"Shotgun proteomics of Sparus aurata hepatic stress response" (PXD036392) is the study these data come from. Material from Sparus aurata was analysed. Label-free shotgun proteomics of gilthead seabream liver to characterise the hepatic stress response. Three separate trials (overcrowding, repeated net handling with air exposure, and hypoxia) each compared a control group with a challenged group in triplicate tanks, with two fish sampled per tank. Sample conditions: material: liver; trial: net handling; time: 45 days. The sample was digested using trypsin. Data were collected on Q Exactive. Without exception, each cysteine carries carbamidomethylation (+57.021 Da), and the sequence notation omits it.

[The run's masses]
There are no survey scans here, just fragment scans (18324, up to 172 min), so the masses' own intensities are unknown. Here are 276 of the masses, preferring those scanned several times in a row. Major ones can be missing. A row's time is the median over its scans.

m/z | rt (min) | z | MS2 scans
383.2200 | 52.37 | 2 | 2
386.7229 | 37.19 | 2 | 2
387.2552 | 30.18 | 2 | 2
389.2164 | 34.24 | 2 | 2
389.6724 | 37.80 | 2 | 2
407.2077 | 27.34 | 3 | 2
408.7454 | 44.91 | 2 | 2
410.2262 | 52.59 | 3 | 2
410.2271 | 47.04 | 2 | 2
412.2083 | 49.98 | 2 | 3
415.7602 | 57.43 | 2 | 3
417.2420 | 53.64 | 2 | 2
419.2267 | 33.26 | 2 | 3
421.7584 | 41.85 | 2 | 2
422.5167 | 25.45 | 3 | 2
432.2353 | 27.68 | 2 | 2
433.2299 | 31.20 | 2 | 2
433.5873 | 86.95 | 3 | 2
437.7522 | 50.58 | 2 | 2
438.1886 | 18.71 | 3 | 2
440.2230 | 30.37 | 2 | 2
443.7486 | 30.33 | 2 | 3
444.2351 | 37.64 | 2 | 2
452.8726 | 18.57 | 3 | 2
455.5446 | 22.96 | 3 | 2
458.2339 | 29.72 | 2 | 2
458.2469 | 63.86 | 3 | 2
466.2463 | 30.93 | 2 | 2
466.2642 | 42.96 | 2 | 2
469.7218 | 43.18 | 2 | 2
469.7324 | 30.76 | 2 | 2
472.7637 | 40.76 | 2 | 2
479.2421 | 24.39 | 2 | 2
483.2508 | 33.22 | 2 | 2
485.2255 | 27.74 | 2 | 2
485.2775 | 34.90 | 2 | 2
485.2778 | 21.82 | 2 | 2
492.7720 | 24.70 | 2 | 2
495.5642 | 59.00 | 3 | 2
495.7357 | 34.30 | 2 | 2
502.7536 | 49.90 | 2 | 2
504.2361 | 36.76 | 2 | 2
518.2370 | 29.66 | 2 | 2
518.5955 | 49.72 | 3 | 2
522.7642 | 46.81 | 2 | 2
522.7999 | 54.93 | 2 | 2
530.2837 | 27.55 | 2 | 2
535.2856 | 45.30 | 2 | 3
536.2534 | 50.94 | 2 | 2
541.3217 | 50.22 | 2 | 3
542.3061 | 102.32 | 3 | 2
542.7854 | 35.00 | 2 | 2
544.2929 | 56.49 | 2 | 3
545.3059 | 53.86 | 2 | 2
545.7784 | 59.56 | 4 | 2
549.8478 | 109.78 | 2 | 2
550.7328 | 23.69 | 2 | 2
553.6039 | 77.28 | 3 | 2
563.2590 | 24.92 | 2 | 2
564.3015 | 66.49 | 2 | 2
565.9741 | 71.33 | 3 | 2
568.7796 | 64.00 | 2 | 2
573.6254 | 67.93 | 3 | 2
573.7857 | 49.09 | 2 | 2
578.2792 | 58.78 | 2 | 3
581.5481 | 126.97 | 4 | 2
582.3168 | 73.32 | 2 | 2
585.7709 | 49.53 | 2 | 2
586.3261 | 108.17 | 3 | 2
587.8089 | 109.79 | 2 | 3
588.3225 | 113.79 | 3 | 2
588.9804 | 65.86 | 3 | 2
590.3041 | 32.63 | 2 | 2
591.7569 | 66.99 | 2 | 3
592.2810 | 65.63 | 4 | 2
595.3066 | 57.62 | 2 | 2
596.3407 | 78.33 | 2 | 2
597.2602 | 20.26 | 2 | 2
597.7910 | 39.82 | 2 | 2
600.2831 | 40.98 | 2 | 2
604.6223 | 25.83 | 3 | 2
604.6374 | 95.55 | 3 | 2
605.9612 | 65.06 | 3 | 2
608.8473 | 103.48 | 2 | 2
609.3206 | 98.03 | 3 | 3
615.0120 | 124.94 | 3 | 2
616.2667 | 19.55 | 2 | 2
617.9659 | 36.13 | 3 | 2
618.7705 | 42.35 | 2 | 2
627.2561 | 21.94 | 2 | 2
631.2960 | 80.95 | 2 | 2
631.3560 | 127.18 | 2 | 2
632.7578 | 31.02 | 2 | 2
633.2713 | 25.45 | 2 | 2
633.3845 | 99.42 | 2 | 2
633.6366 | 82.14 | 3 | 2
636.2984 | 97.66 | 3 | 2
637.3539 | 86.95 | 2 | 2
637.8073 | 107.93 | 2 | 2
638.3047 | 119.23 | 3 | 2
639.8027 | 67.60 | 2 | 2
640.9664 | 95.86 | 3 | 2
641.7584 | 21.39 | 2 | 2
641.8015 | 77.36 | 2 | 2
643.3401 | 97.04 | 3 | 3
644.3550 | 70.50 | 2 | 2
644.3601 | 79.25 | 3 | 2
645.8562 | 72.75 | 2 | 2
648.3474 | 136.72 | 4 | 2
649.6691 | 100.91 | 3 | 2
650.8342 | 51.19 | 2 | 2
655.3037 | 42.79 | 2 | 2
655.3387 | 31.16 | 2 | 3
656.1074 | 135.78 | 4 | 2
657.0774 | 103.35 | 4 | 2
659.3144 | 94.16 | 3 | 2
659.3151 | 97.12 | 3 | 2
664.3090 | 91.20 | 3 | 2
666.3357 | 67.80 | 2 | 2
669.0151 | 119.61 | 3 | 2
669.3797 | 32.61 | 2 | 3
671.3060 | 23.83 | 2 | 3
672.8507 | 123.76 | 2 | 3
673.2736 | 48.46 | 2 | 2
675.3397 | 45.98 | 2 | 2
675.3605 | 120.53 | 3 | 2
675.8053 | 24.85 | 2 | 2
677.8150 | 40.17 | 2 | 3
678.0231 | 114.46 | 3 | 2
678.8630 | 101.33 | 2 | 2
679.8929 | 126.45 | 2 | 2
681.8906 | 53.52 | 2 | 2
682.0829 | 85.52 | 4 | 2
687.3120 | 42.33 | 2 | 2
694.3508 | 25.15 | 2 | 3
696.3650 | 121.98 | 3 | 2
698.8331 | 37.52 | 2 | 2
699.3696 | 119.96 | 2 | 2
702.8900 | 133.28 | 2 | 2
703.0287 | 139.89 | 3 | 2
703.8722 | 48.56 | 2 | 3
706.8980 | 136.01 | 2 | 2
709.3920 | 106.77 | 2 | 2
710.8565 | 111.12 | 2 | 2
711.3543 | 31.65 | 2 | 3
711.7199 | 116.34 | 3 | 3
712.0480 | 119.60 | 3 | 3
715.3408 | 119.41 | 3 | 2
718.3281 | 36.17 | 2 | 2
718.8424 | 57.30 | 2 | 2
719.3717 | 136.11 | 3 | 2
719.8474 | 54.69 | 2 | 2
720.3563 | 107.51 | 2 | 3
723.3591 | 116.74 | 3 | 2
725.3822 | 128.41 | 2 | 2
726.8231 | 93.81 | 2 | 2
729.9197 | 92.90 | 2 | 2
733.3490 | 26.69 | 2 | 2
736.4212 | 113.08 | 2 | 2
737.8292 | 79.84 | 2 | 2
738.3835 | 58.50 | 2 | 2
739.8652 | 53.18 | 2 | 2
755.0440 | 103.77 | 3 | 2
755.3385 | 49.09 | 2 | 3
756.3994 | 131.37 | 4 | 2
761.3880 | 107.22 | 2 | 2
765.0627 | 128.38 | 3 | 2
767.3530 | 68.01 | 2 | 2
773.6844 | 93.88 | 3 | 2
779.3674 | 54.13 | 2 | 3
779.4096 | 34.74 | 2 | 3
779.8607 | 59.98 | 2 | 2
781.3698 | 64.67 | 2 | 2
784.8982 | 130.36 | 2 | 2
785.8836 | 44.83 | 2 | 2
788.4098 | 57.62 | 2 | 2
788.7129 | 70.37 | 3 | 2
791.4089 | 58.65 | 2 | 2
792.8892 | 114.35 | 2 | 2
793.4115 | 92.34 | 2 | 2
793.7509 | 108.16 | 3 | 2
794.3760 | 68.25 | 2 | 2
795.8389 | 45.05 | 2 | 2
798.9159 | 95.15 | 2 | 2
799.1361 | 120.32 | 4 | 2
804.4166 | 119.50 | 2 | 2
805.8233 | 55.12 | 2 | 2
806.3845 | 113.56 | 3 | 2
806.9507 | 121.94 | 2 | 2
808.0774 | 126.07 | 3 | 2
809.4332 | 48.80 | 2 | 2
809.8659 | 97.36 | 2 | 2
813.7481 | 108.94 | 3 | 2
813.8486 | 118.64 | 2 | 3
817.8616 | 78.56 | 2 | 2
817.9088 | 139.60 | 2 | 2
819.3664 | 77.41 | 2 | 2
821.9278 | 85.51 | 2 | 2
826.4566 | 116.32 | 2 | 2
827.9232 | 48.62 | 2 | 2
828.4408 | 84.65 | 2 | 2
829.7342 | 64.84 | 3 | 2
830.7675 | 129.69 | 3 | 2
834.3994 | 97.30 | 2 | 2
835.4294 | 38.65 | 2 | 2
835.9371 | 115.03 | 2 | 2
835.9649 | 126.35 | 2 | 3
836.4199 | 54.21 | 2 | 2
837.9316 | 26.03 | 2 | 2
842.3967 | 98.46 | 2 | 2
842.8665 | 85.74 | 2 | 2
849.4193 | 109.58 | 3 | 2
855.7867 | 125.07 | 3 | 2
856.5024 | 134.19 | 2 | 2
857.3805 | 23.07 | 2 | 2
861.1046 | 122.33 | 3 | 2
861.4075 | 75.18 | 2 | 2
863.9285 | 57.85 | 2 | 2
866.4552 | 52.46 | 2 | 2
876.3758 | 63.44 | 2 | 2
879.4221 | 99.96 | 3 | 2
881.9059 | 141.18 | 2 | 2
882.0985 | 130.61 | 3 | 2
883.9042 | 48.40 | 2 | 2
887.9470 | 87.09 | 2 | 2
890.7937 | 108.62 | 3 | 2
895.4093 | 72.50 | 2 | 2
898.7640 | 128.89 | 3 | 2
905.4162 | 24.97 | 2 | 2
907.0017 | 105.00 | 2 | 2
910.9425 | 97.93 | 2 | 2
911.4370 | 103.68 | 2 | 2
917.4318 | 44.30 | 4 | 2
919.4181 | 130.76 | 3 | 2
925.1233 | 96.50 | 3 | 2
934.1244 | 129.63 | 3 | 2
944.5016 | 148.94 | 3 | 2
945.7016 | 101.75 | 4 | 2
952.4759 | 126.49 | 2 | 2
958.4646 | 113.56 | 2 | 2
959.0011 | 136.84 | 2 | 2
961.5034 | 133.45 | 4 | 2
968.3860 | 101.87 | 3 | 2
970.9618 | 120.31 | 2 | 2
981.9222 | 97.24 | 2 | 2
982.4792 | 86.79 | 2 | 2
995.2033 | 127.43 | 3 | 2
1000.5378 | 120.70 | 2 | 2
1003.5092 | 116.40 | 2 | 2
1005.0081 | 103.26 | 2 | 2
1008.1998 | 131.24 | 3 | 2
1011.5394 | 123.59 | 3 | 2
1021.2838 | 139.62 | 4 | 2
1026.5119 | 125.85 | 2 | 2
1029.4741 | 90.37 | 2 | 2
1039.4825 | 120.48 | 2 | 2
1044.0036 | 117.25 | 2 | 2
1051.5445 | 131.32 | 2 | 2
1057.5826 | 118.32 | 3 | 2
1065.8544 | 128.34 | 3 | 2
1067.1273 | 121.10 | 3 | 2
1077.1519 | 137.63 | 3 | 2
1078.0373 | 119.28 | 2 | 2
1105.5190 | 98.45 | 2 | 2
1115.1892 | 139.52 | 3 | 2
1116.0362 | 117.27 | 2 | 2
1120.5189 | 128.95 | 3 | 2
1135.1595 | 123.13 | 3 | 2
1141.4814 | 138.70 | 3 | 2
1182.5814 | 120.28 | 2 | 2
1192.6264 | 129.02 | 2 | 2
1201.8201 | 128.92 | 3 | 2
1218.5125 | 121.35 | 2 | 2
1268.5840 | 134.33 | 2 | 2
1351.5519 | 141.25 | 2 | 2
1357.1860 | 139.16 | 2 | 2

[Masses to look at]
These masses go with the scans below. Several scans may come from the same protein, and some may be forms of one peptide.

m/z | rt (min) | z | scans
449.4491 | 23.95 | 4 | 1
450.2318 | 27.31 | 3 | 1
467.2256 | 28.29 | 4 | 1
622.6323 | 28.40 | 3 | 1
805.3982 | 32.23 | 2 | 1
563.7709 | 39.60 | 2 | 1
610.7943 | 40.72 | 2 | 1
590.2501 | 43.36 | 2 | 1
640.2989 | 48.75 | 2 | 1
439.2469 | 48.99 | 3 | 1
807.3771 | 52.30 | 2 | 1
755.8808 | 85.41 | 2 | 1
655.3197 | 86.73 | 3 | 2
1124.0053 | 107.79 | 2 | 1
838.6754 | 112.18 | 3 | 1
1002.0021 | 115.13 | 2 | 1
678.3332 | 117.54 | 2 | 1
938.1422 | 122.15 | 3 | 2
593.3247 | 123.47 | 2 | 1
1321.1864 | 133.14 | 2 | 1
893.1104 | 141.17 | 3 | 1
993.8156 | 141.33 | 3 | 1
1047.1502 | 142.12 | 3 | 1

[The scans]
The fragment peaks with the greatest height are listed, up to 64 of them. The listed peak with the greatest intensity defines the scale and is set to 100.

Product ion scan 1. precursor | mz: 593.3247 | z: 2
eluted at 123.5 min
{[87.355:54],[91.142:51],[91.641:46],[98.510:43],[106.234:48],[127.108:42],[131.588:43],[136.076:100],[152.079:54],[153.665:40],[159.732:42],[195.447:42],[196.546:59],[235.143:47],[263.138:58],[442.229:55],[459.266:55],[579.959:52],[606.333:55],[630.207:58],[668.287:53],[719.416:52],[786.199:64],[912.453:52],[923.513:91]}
Annotation:
459.266	y4
606.333	y5 +F
719.416	y6 +L
923.513	y8 +GF
263.138	b2 +VY
235.143	a2
136.076	imm(Y)
Ranked matches:
1) VYGFLFGINR, 90%
Source protein: Glycine N-acyltransferase-like protein (LOC115596305, A0A671YNK0)

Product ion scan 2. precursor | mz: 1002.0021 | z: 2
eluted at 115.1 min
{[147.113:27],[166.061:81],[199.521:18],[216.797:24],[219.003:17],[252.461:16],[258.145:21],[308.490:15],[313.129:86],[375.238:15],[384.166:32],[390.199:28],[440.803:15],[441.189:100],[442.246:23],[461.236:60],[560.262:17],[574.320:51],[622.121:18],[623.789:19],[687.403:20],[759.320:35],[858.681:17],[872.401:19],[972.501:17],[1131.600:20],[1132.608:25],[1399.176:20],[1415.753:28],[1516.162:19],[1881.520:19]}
Annotation:
147.113	y1 +K
390.199	y3 +NE
461.236	y4 +A
574.320	y5 +I
687.403	y6 +I
1131.600	y11
1415.753	y14 +GNI
166.061	b1 +[Formyl]-H
313.129	b2 +F
384.166	b3 +A
441.189	b4 +G
759.320	b7 +FGN
872.401	b8 +I
258.145	y2-H2O
1132.608	y11 isotope
Ranked matches:
1) [Formyl]-HFAGFGNISTNAAIIANEK, 90%
Source protein: Ba1 globin, like (HBE1, A0A671UR14)

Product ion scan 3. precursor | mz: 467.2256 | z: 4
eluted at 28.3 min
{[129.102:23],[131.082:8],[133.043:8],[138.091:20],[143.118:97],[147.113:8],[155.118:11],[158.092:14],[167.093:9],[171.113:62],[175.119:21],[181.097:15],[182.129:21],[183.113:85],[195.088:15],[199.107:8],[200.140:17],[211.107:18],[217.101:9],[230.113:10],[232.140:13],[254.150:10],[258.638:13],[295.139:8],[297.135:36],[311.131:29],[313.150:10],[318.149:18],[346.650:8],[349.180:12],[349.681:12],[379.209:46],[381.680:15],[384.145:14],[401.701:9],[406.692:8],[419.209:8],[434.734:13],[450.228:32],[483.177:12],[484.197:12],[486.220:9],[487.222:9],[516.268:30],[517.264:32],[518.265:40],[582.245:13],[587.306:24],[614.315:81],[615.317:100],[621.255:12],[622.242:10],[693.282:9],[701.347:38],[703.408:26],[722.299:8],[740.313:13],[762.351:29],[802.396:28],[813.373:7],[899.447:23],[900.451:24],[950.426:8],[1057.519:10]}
Annotation:
175.119	y1 +R
232.140	y2 +G
379.209	y3 +F
516.268	y4 +H
258.638	y4^2+
587.306	y5 +A
701.347	y6 +N
802.396	y7 +T
401.701	y7^2+
899.447	y8 +P
450.228	y8^2+
1057.519	y10 +SA
614.315	y12^2+ +AV
158.092	y1-NH3
211.107	b2-NH3
484.197	b5-H2O
621.255	b6-H2O
622.242	b6-NH3
311.131	b6-H2O^2+
693.282	b7-NH3
346.650	b7-H2O^2+
200.140	a2
295.139	internal PTN-H2O
313.150	internal PTN
133.043	imm(C(cam))
900.451	y8 isotope
Ranked matches:
1) QVGCGHAVSAPTNAHFGR, 99%
Source protein: a variant or close relative of Soluble scavenger receptor cysteine-rich domain-containing protein SSC5D (LOC115573554, A0A671VY82)

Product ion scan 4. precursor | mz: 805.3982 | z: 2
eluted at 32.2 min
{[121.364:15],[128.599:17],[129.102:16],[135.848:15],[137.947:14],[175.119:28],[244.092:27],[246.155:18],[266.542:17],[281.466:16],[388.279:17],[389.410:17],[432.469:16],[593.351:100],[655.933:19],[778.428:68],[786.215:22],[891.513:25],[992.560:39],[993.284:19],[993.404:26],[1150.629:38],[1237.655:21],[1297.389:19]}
Annotation:
175.119	y1 +R
246.155	y2 +A
593.351	y5 +PHL
778.428	y7 +GQ
891.513	y8 +L
992.560	y9 +T
1150.629	y11 +GT
1237.655	y12 +S
244.092	b3 +AGD
Ranked matches:
1) AGDESGTTLGQPHLAR, 99%
Source protein: protein-synthesizing GTPase (EIF2S3B, A0A671XBB7)

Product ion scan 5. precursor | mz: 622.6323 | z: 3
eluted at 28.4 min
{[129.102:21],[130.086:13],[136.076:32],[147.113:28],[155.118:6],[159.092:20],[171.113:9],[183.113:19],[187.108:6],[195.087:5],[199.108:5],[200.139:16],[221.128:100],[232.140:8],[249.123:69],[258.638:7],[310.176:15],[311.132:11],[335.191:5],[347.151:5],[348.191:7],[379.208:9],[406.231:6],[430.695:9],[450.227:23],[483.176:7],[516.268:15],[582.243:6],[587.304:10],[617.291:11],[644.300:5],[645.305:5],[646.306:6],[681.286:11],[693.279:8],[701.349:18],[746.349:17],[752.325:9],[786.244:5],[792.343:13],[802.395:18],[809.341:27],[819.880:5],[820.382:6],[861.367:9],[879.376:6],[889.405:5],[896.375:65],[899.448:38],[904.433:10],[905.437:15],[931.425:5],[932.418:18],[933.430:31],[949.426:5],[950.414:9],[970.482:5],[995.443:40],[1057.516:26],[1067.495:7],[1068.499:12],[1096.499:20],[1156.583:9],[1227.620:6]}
The same neutral mass as scan 3, in a different charge state and at about the same time. Recurring here: scan 3's y4, y4^2+, y5, y6, y7, y8, y8^2+ and y10.
Annotation:
232.140	y2 +GR
379.208	y3 +F
516.268	y4 +H
258.638	y4^2+
587.304	y5 +A
701.349	y6 +N
802.395	y7 +T
899.448	y8 +P
450.227	y8^2+
970.482	y9 +A
1057.516	y10 +S
1156.583	y11 +V
1227.620	y12 +A
819.880	y16^2+
311.132	b6-H2O^2+
693.279	b7-NH3
792.343	b8-NH3
879.376	b9-NH3
949.426	b10-H2O
950.414	b10-NH3
200.139	a2
820.382	y16^2+ isotope
Ranked matches:
1) QVGCGHAVSAPTNAHFGR, 99%
Source protein: a variant or close relative of Soluble scavenger receptor cysteine-rich domain-containing protein SSC5D (LOC115573554, A0A671VY82)

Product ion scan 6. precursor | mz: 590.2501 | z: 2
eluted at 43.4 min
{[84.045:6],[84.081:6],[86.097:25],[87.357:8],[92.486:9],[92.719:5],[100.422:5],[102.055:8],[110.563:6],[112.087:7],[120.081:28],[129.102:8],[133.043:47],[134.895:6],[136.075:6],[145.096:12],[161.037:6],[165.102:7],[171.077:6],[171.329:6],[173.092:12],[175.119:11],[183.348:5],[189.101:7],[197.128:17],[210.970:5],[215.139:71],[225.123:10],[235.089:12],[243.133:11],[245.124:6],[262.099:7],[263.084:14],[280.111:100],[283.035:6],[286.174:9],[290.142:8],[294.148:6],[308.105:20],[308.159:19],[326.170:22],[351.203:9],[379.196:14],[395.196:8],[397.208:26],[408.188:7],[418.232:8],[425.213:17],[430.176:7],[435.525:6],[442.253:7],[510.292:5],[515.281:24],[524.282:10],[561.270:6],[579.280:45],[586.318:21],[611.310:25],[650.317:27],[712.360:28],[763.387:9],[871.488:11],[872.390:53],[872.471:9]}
Annotation:
175.119	y1 +R
425.213	y3 +YS
524.282	y4 +V
611.310	y5 +S
712.360	y6 +T
872.390	y7 +C
308.105	b2 +CF
245.124	y2-NH3
408.188	y3-NH3
133.043	a1
280.111	a2
112.087	imm(R-NH3)
120.081	imm(F)
136.075	imm(Y)
Ranked matches:
1) CFCTSVYSR, 99%
Source protein: Uricase (uox, A0A671YRD6)

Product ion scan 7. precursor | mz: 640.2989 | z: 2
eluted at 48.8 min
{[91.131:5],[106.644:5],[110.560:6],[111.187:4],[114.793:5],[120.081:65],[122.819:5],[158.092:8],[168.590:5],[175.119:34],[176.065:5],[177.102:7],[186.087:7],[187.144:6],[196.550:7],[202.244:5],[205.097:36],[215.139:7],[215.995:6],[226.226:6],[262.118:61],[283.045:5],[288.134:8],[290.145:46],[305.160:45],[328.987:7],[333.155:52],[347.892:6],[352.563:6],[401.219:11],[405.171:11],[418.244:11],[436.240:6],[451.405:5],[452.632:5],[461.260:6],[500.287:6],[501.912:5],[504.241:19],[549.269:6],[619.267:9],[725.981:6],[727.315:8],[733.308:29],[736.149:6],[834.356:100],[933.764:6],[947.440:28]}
Annotation:
175.119	y1 +R
290.145	y2 +D
405.171	y3 +D
504.241	y4 +V
619.267	y5 +D
733.308	y6 +N
834.356	y7 +T
947.440	y8 +I
205.097	b2 +FG
262.118	b3 +G
333.155	b4 +A
158.092	y1-NH3
177.102	a2
305.160	a4
186.087	internal GGA
187.144	internal IT-CO
215.139	internal IT
120.081	imm(F)
Ranked matches:
1) FGGAITNDVDDR, 99%
Source protein: Soluble scavenger receptor cysteine-rich domain-containing protein SSC5D (LOC115573554, A0A671VY82)

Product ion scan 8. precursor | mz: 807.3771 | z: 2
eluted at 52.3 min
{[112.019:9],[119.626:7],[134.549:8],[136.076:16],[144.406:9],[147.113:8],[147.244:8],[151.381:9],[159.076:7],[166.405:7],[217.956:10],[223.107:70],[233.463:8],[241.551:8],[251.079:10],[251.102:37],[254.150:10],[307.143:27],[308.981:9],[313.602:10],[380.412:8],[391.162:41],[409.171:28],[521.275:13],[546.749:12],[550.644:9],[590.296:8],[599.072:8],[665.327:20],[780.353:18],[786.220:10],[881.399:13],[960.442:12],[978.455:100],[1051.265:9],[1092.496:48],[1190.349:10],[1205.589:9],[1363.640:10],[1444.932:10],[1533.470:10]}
Annotation:
147.113	y1 +K
307.143	y2 +C
521.275	y4 +TI
665.327	y6 +GS
780.353	y7 +D
881.399	y8 +T
978.455	y9 +P
1092.496	y10 +N
546.749	y10^2+
1205.589	y11 +I
1363.640	y13 +GT
251.102	b2 +SY
409.171	b4 +GT
590.296	y5-H2O
960.442	y9-H2O
391.162	b4-H2O
223.107	a2
159.076	internal GT
136.076	imm(Y)
Ranked matches:
1) SYGTINPTDGSTICK, 99%
Source protein: 10-formyltetrahydrofolate dehydrogenase (ALDH1L2, A0A671WGF7)

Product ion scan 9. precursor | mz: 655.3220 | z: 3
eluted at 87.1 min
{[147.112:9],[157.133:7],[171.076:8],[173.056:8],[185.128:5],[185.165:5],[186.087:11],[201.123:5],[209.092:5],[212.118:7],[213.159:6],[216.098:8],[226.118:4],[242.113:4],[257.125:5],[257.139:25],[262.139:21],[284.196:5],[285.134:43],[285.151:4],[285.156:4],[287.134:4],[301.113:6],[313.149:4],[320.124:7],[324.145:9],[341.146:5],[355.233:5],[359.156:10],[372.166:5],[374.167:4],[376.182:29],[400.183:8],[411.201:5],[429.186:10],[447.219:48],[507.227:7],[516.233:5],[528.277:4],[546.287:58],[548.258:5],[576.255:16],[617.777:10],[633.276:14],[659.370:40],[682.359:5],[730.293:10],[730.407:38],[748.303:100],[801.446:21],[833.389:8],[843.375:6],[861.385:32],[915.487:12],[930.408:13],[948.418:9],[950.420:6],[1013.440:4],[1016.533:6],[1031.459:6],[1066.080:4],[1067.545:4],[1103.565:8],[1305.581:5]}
Annotation:
147.112	y1 +K
262.139	y2 +D
376.182	y3 +N
447.219	y4 +A
546.287	y5 +V
659.370	y6 +I
730.407	y7 +A
801.446	y8 +A
915.487	y9 +N
1016.533	y10 +T
1103.565	y11 +S
285.134	b2 +HF
372.166	b3 +S
429.186	b4 +G
576.255	b5 +F
633.276	b6 +G
748.303	b7 +D
861.385	b8 +I
948.418	b9 +S
617.777	b12^2+ +TNA
1305.581	b13 +A
359.156	y3-NH3
528.277	y5-H2O
730.293	b7-H2O
843.375	b8-H2O
930.408	b9-H2O
1031.459	b10-H2O
516.233	b10-H2O^2+
257.139	a2
548.258	a5
833.389	a8
157.133	internal AI-CO
173.056	internal GD
185.128	internal AI
185.165	internal IV-CO
186.087	internal NA
201.123	internal IS
213.159	internal IV
216.098	internal TN
257.125	internal NAA
284.196	internal AIV
285.156	internal VAN
287.134	internal TNA
301.113	internal AND
320.124	internal FGD
355.233	internal AAIV
374.167	internal STNA
400.183	internal VAND
Ranked matches:
1) HFSGFGDISTNAAIVANDK, 99%
Source protein: a variant or close relative of Ba1 globin, like (HBE1, A0A671UR14)

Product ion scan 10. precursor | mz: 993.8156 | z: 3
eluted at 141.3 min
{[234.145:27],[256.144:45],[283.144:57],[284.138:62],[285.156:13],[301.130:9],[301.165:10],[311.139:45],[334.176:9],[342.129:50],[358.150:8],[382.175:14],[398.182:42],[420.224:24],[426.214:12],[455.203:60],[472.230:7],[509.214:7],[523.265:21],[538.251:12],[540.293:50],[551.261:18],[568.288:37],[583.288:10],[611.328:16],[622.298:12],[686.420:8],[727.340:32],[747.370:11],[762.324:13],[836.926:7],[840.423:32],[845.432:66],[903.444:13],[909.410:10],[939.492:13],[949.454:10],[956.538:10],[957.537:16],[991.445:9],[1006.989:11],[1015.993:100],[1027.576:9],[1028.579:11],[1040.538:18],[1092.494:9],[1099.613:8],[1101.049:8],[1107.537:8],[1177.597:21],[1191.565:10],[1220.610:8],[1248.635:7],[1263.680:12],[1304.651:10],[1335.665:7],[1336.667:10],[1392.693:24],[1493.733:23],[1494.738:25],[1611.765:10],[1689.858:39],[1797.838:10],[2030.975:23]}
Annotation:
234.145	y2 +SK
420.224	y3 +W
583.288	y4 +Y
727.340	y6 +GS
840.423	y7 +L
939.492	y8 +V
1040.538	y9 +T
1177.597	y10 +H
1248.635	y11 +A
1335.665	y12 +S
1392.693	y13 +G
1493.733	y14 +T
747.370	y14^2+
1689.858	y16 +PV
845.432	y16^2+
2030.975	y19 +PED
1015.993	y19^2+
1101.049	y21^2+ +GI
311.139	b2 +YF
382.175	b3 +A
949.454	b8
836.926	y16-NH3^2+
1006.989	y19-H2O^2+
762.324	b6-NH3
283.144	a2
256.144	internal PW-CO
284.138	internal PW
285.156	internal NGI
301.130	internal WN
342.129	internal PED
358.150	internal WNG
398.182	internal PWN
455.203	internal PWNG
538.251	internal PEDPV
568.288	internal PWNGI
1336.667	y12 isotope
1494.738	y14 isotope
Ranked matches:
1) YFAPWNGIPEDPVTGSAHTVLGSYWSK, 99%
Source protein: Phenazine biosynthesis like protein domain containing (PBLD, A0A671YQH4)

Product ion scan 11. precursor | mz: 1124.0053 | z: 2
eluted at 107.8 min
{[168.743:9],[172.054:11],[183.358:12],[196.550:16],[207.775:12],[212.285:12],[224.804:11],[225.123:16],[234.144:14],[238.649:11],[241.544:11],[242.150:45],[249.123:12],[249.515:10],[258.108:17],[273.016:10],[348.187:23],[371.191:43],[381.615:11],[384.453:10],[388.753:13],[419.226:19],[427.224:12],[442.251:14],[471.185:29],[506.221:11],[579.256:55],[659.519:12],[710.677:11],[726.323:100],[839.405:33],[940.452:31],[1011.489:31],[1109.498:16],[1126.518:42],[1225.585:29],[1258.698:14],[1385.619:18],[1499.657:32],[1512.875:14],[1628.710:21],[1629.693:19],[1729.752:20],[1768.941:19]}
Annotation:
234.144	y2 +SK
348.187	y3 +N
419.226	y4 +A
579.256	y5 +C
726.323	y6 +F
839.405	y7 +I
940.452	y8 +T
1011.489	y9 +A
1126.518	y10 +D
1225.585	y11 +V
1385.619	y12 +C
1499.657	y13 +N
1628.710	y14 +E
1729.752	y15 +T
242.150	b2 +LQ
371.191	b3 +E
1109.498	y10-NH3
225.123	b2-NH3
249.123	internal FT
258.108	internal QE
506.221	internal QEFT
Ranked matches:
1) LQEFTENCVDATIFCANSK, 99%
Source protein: Soluble scavenger receptor cysteine-rich domain-containing protein SSC5D (LOC115573554, A0A671VY82)

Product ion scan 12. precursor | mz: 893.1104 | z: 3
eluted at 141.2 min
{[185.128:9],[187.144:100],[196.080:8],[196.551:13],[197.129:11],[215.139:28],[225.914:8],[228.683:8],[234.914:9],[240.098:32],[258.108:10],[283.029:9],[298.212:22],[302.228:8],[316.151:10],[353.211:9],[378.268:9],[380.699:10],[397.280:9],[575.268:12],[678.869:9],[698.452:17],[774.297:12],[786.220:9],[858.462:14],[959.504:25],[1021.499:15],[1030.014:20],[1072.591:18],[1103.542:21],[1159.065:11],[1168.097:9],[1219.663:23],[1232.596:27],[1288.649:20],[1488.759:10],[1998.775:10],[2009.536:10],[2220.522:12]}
Annotation:
858.462	y7
959.504	y8 +T
1072.591	y9 +L
1219.663	y10 +F
678.869	y11^2+ +H
1030.014	y17^2+
1103.542	y18^2+ +F
1288.649	y21^2+ +IEQ
215.139	b2 +TI
1021.499	y17-NH3^2+
1159.065	y19-NH3^2+
197.129	b2-H2O
187.144	a2
240.098	internal EQ-H2O
258.108	internal EQ
316.151	internal SLD
Ranked matches:
1) TIEQFSLDICNHFLTSFNHVVR, 90%
Source protein: Uricase (uox, A0A671YRD6)

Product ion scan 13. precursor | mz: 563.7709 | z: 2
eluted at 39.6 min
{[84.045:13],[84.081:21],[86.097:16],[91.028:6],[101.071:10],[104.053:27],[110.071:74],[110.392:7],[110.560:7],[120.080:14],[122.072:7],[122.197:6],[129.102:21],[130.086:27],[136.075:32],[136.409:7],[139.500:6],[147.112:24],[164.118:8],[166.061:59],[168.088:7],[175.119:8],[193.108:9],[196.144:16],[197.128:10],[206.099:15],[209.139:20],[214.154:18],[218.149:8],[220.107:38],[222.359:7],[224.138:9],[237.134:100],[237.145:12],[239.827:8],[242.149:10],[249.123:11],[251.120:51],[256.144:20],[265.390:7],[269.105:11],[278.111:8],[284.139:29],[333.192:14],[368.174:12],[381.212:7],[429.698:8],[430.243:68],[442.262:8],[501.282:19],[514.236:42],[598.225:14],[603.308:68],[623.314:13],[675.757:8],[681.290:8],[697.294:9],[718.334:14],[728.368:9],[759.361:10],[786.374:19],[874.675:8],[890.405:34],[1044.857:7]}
Annotation:
147.112	y1 +K
333.192	y2 +W
430.243	y3 +P
501.282	y4 +A
759.361	y6 +EE
890.405	y7 +M
514.236	y8^2+ +H
237.134	b2 +VH
368.174	b3 +M
697.294	b6 +EEA
129.102	y1-H2O
130.086	y1-NH3
209.139	a2
84.045	imm(E-H2O)
84.081	imm(K-NH3)
104.053	imm(M)
110.071	imm(H)
Ranked matches:
1) VHMEEAPWK, 99%
Source protein: Uricase (uox, A0A671YRD6)

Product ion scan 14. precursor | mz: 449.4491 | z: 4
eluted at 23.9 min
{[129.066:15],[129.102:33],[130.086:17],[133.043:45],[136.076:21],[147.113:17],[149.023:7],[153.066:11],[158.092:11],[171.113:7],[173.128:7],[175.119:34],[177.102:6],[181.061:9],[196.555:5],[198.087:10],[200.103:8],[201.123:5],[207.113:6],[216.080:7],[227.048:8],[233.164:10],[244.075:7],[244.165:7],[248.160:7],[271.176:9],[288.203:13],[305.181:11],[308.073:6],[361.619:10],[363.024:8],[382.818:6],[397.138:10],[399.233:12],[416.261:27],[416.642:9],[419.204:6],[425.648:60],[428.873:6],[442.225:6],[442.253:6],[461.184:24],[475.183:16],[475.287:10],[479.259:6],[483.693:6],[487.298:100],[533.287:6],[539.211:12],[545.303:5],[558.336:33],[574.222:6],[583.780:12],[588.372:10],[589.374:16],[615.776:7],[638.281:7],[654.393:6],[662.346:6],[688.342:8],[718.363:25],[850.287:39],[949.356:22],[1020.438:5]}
Annotation:
175.119	y1 +R
288.203	y2 +I
416.261	y3 +Q
487.298	y4 +A
558.336	y5 +A
718.363	y6 +C
361.619	b6^2+
397.138	b7^2+ +A
850.287	b8 +G
425.648	b8^2+
949.356	b9 +V
475.183	b9^2+
539.211	b10^2+ +Q
158.092	y1-NH3
271.176	y2-NH3
399.233	y3-NH3
416.642	b8-H2O^2+
133.043	a1
129.066	internal AG
200.103	internal AQ
Ranked matches:
1) CGHDHDAGVQCAAQIR, 99%
Source protein: Soluble scavenger receptor cysteine-rich domain-containing protein SSC5D (LOC115573554, A0A671VY82)

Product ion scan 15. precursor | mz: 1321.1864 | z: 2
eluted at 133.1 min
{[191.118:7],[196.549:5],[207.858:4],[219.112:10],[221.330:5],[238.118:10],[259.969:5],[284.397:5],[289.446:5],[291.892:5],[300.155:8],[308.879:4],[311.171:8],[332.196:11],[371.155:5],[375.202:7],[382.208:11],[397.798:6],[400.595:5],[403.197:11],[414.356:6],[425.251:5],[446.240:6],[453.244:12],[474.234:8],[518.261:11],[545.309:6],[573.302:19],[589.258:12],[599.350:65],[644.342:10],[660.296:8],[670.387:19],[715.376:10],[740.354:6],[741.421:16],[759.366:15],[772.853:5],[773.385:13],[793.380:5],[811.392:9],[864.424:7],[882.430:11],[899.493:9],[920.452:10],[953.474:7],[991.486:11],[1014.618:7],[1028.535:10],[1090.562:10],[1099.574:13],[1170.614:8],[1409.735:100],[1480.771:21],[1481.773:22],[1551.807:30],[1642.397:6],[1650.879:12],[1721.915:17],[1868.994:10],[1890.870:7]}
Annotation:
599.350	y7
670.387	y8 +A
741.421	y9 +A
899.493	y11 +SA
1028.535	y12 +E
1099.574	y13 +A
1170.614	y14 +A
1409.735	y17 +PAA
1480.771	y18 +A
1551.807	y19 +A
1650.879	y20 +V
1721.915	y21 +A
1868.994	y22 +F
219.112	b2 +AF
332.196	b3 +L
518.261	b5 +AD
773.385	b8 +PSA
920.452	b9 +F
991.486	b10 +A
1090.562	b11 +V
191.118	a2
300.155	internal LAD
311.171	internal AAPA
371.155	internal ADPS
382.208	internal PAAAA
403.197	internal PSAF
453.244	internal PAAAAA
474.234	internal PSAFA
573.302	internal PSAFAV
1481.773	y18 isotope
Ranked matches:
1) AFLADPSAFAVAAPAAAAESAAAPAAAAAK, 99%
Source protein: 60S acidic ribosomal protein P0 (RPLP0, A0A671TJZ8)

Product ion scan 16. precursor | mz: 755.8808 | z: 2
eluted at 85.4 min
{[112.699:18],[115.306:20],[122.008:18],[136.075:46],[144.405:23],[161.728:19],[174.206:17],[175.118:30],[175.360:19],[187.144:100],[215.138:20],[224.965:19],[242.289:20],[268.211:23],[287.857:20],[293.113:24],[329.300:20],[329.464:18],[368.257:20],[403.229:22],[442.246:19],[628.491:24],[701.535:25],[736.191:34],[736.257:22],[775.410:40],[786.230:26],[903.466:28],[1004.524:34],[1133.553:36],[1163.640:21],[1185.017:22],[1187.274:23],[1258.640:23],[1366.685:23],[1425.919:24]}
Annotation:
175.118	y1 +R
403.229	y3 +LD
775.410	y6 +CLV
903.466	y7 +Q
1004.524	y8 +T
1133.553	y9 +E
215.138	b2 +TL
187.144	a2
136.075	imm(Y)
Ranked matches:
1) TLYETQCLVLDR, 99%
Source protein: Uricase (uox, A0A671YRD6)

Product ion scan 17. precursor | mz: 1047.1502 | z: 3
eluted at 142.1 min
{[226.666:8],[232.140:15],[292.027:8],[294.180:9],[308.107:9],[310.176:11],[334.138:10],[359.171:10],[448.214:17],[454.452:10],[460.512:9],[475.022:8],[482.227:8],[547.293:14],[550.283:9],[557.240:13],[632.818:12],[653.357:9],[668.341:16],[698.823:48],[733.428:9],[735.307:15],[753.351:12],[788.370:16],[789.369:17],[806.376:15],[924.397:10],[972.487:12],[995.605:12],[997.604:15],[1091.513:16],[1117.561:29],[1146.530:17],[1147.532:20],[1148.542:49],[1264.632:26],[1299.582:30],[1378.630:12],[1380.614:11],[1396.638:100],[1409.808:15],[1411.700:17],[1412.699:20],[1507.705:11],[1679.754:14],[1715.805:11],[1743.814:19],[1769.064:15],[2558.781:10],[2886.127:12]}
Annotation:
310.176	y2 +YK
1299.582	y11
1396.638	y12 +P
698.823	y12^2+
806.376	b7
1117.561	b10 +PTI
1264.632	b11 +F
632.818	b11^2+
1411.700	b12 +F
1743.814	b15 +CAT
1378.630	y12-H2O
788.370	b7-H2O
550.283	b10-H2O^2+
308.107	internal FC
1412.699	b12 isotope
Ranked matches:
1) N[Deamidated]GRYNLSPTIFFCATPPDDGNLSQYYK, 65%
2) NGRYN[Deamidated]LSPTIFFCATPPDDGNLSQYYK, 15%
3) anything else, 20%
Too few site-determining ions to place the modification firmly.
Source protein: Sorbitol dehydrogenase (SORD, A0A671VAM2), if the peptide is right

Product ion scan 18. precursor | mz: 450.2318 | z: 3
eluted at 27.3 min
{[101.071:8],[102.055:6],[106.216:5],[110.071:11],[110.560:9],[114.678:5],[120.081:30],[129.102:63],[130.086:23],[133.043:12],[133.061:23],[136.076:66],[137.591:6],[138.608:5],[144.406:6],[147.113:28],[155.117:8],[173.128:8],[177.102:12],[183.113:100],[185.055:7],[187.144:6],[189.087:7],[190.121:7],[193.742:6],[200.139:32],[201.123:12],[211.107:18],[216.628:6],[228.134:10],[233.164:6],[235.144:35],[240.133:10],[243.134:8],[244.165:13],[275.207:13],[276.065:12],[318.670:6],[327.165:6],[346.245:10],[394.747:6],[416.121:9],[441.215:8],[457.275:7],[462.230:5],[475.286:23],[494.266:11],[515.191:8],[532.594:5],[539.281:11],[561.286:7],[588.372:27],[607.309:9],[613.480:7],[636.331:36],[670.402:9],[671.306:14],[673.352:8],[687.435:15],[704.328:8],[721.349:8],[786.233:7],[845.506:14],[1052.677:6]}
Annotation:
147.113	y1 +K
275.207	y2 +K
346.245	y3 +A
475.286	y4 +E
588.372	y5 +L
687.435	y6 +V
394.747	y7^2+ +T
845.506	y8 +G
129.102	y1-H2O
130.086	y1-NH3
457.275	y4-H2O
494.266	y9-H2O^2+
211.107	b2-H2O
102.055	a1
201.123	a2
133.043	imm(C(cam))
Ranked matches:
1) EVDCGTVLEAKK, 99%
Source protein: Soluble scavenger receptor cysteine-rich domain-containing protein SSC5D (LOC115573554, A0A671VY82)

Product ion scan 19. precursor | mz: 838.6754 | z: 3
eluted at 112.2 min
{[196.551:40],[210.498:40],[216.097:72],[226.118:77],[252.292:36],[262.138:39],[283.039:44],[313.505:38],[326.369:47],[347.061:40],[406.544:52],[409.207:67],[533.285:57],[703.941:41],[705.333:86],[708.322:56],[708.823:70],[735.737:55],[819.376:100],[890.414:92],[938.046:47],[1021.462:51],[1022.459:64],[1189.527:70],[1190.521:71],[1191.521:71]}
Annotation:
533.285	y4
705.333	y6 +GD
819.376	y7 +N
890.414	y8 +A
1021.462	y9 +M
216.097	b2 +SQ
1022.459	y9 isotope
Ranked matches:
1) SQWGTVCDDEWEMANGDVVCR, 90%
Source protein: Soluble scavenger receptor cysteine-rich domain-containing protein SSC5D (LOC115573554, A0A671VY82)

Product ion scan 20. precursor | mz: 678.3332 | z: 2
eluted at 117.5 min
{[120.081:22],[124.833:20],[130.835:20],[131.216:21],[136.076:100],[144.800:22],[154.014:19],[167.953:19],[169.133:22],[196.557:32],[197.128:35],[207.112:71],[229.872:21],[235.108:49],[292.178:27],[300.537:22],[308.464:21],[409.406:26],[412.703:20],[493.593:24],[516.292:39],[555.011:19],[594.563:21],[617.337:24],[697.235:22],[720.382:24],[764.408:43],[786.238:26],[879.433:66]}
Annotation:
516.292	y4
617.337	y5 +T
764.408	y6 +F
879.433	y7 +D
235.108	b2 +AY
207.112	a2
120.081	imm(F)
136.076	imm(Y)
Ranked matches:
1) AYEIDFTPPFR, 99%
Source protein: Lysine--tRNA ligase (KARS1, A0A671XL88)

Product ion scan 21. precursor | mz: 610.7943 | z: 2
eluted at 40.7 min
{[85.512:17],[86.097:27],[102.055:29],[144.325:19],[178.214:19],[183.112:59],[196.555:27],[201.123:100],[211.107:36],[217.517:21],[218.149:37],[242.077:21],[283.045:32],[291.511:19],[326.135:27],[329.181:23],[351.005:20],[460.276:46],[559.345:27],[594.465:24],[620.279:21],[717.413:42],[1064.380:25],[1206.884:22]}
Relative to scan 18, this peptide measures about 128.10 Da lighter. Moved by the same mass: scan 18's y3 to 218.149 (y2 here), y5 to 460.276 (y4 here), y6 to 559.345 (y5 here), y8 to 717.413 (y7 here).
Annotation:
218.149	y2 +AK
460.276	y4 +LE
559.345	y5 +V
717.413	y7 +GT
329.181	y3-H2O
211.107	b2-H2O
326.135	b3-H2O
102.055	a1
201.123	a2
86.097	imm(L/I)
Ranked matches:
1) EVDCGTVLEAK, 90%
Source protein: Soluble scavenger receptor cysteine-rich domain-containing protein SSC5D (LOC115573554, A0A671VY82)

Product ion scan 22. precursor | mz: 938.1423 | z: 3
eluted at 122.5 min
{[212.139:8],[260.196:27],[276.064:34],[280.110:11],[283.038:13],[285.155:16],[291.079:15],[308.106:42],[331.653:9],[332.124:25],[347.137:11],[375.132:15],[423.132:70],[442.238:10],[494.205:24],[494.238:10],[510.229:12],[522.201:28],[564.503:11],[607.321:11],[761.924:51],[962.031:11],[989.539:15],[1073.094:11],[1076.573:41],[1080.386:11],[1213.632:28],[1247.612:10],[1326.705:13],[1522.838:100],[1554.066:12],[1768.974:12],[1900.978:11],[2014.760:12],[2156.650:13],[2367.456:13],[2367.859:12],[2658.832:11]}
Annotation:
260.196	y2 +LK
989.539	y9
1076.573	y10 +S
1213.632	y11 +H
607.321	y11^2+
1326.705	y12 +L
1522.838	y14 +PV
761.924	y14^2+
308.106	b2 +FC
423.132	b3 +D
522.201	b4 +V
280.110	a2
494.205	a4
276.064	internal CD
285.155	internal LNG
347.137	internal NMT
375.132	internal CDV
Ranked matches:
1) FCDVEQNLNGIPVLHSGVQNMTVLK, 90%
Source protein: Uricase (uox, A0A671YRD6)

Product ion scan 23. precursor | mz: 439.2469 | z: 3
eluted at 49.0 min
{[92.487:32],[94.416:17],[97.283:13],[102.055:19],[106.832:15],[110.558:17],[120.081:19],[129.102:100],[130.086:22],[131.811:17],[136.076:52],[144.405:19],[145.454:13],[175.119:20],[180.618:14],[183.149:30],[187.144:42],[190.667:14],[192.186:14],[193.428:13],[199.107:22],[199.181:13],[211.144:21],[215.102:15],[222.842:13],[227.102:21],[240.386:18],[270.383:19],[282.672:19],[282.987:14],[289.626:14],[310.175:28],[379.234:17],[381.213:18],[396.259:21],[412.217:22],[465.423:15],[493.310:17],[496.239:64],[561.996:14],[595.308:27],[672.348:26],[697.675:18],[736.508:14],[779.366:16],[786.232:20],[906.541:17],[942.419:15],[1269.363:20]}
Annotation:
310.175	y2 +YK
381.213	y3 +A
496.239	y4 +D
595.308	y5 +V
412.217	y7^2+ +EV
396.259	b4
493.310	b5 +P
129.102	y1-H2O
130.086	y1-NH3
379.234	b4-NH3
102.055	imm(E)
136.076	imm(Y)
Ranked matches:
1) GKPIPEVVDAYK, 99%
Source protein: 10-formyltetrahydrofolate dehydrogenase (ALDH1L2, A0A671WGF7)

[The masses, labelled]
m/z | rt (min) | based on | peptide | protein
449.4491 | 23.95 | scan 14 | CGHDHDAGVQCAAQIR | Soluble scavenger receptor cysteine-rich domain-containing protein SSC5D (A0A671VY82)
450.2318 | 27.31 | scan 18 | EVDCGTVLEAKK | Soluble scavenger receptor cysteine-rich domain-containing protein SSC5D (A0A671VY82)
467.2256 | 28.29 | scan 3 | QVGCGHAVSAPTNAHFGR | a variant or close relative of Soluble scavenger receptor cysteine-rich domain-containing protein SSC5D (A0A671VY82)
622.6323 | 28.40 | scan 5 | QVGCGHAVSAPTNAHFGR | a variant or close relative of Soluble scavenger receptor cysteine-rich domain-containing protein SSC5D (A0A671VY82)
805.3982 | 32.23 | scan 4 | AGDESGTTLGQPHLAR | EIF2S3B
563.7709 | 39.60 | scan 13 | VHMEEAPWK | uox
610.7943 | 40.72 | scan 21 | EVDCGTVLEAK | Soluble scavenger receptor cysteine-rich domain-containing protein SSC5D (A0A671VY82)
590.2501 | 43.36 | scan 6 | CFCTSVYSR | uox
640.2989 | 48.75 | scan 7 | FGGAITNDVDDR | Soluble scavenger receptor cysteine-rich domain-containing protein SSC5D (A0A671VY82)
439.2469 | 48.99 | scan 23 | GKPIPEVVDAYK | ALDH1L2
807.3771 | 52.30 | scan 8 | SYGTINPTDGSTICK | ALDH1L2
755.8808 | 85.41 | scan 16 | TLYETQCLVLDR | uox
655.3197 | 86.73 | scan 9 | HFSGFGDISTNAAIVANDK | a variant or close relative of HBE1
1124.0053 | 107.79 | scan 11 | LQEFTENCVDATIFCANSK | Soluble scavenger receptor cysteine-rich domain-containing protein SSC5D (A0A671VY82)
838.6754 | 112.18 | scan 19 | SQWGTVCDDEWEMANGDVVCR | Soluble scavenger receptor cysteine-rich domain-containing protein SSC5D (A0A671VY82)
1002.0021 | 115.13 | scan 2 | [Formyl]-HFAGFGNISTNAAIIANEK | HBE1
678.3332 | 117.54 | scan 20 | AYEIDFTPPFR | KARS1
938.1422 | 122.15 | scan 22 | FCDVEQNLNGIPVLHSGVQNMTVLK | uox
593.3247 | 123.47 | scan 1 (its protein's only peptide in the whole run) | VYGFLFGINR | Glycine N-acyltransferase-like protein (A0A671YNK0) (rests on one peptide)
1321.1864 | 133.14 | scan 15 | AFLADPSAFAVAAPAAAAESAAAPAAAAAK | RPLP0
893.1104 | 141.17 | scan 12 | TIEQFSLDICNHFLTSFNHVVR | uox
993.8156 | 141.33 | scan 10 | YFAPWNGIPEDPVTGSAHTVLGSYWSK | PBLD
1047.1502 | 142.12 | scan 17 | N[Deamidated]GRYNLSPTIFFCATPPDDGNLSQYYK (uncertain) | SORD, if the peptide is right

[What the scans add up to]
- Scans 2 and 9: 2 peptides of Ba1 globin, like (HBE1, A0A671UR14) or of its close relatives.
- Scans 3, 5, 7, 11, 14, 18, 19 and 21: 7 peptides of Soluble scavenger receptor cysteine-rich domain-containing protein SSC5D (LOC115573554, A0A671VY82) or of its close relatives.
- Scans 6, 12, 13, 16 and 22: 5 peptides of Uricase (uox, A0A671YRD6). These scans cover residues 81-102, 105-113, 135-159, 183-191 and 233-244 of its 299 residues.
- Scans 8 and 23: 2 peptides of 10-formyltetrahydrofolate dehydrogenase (ALDH1L2, A0A671WGF7). These scans cover residues 85-96 and 459-473 of its 923 residues.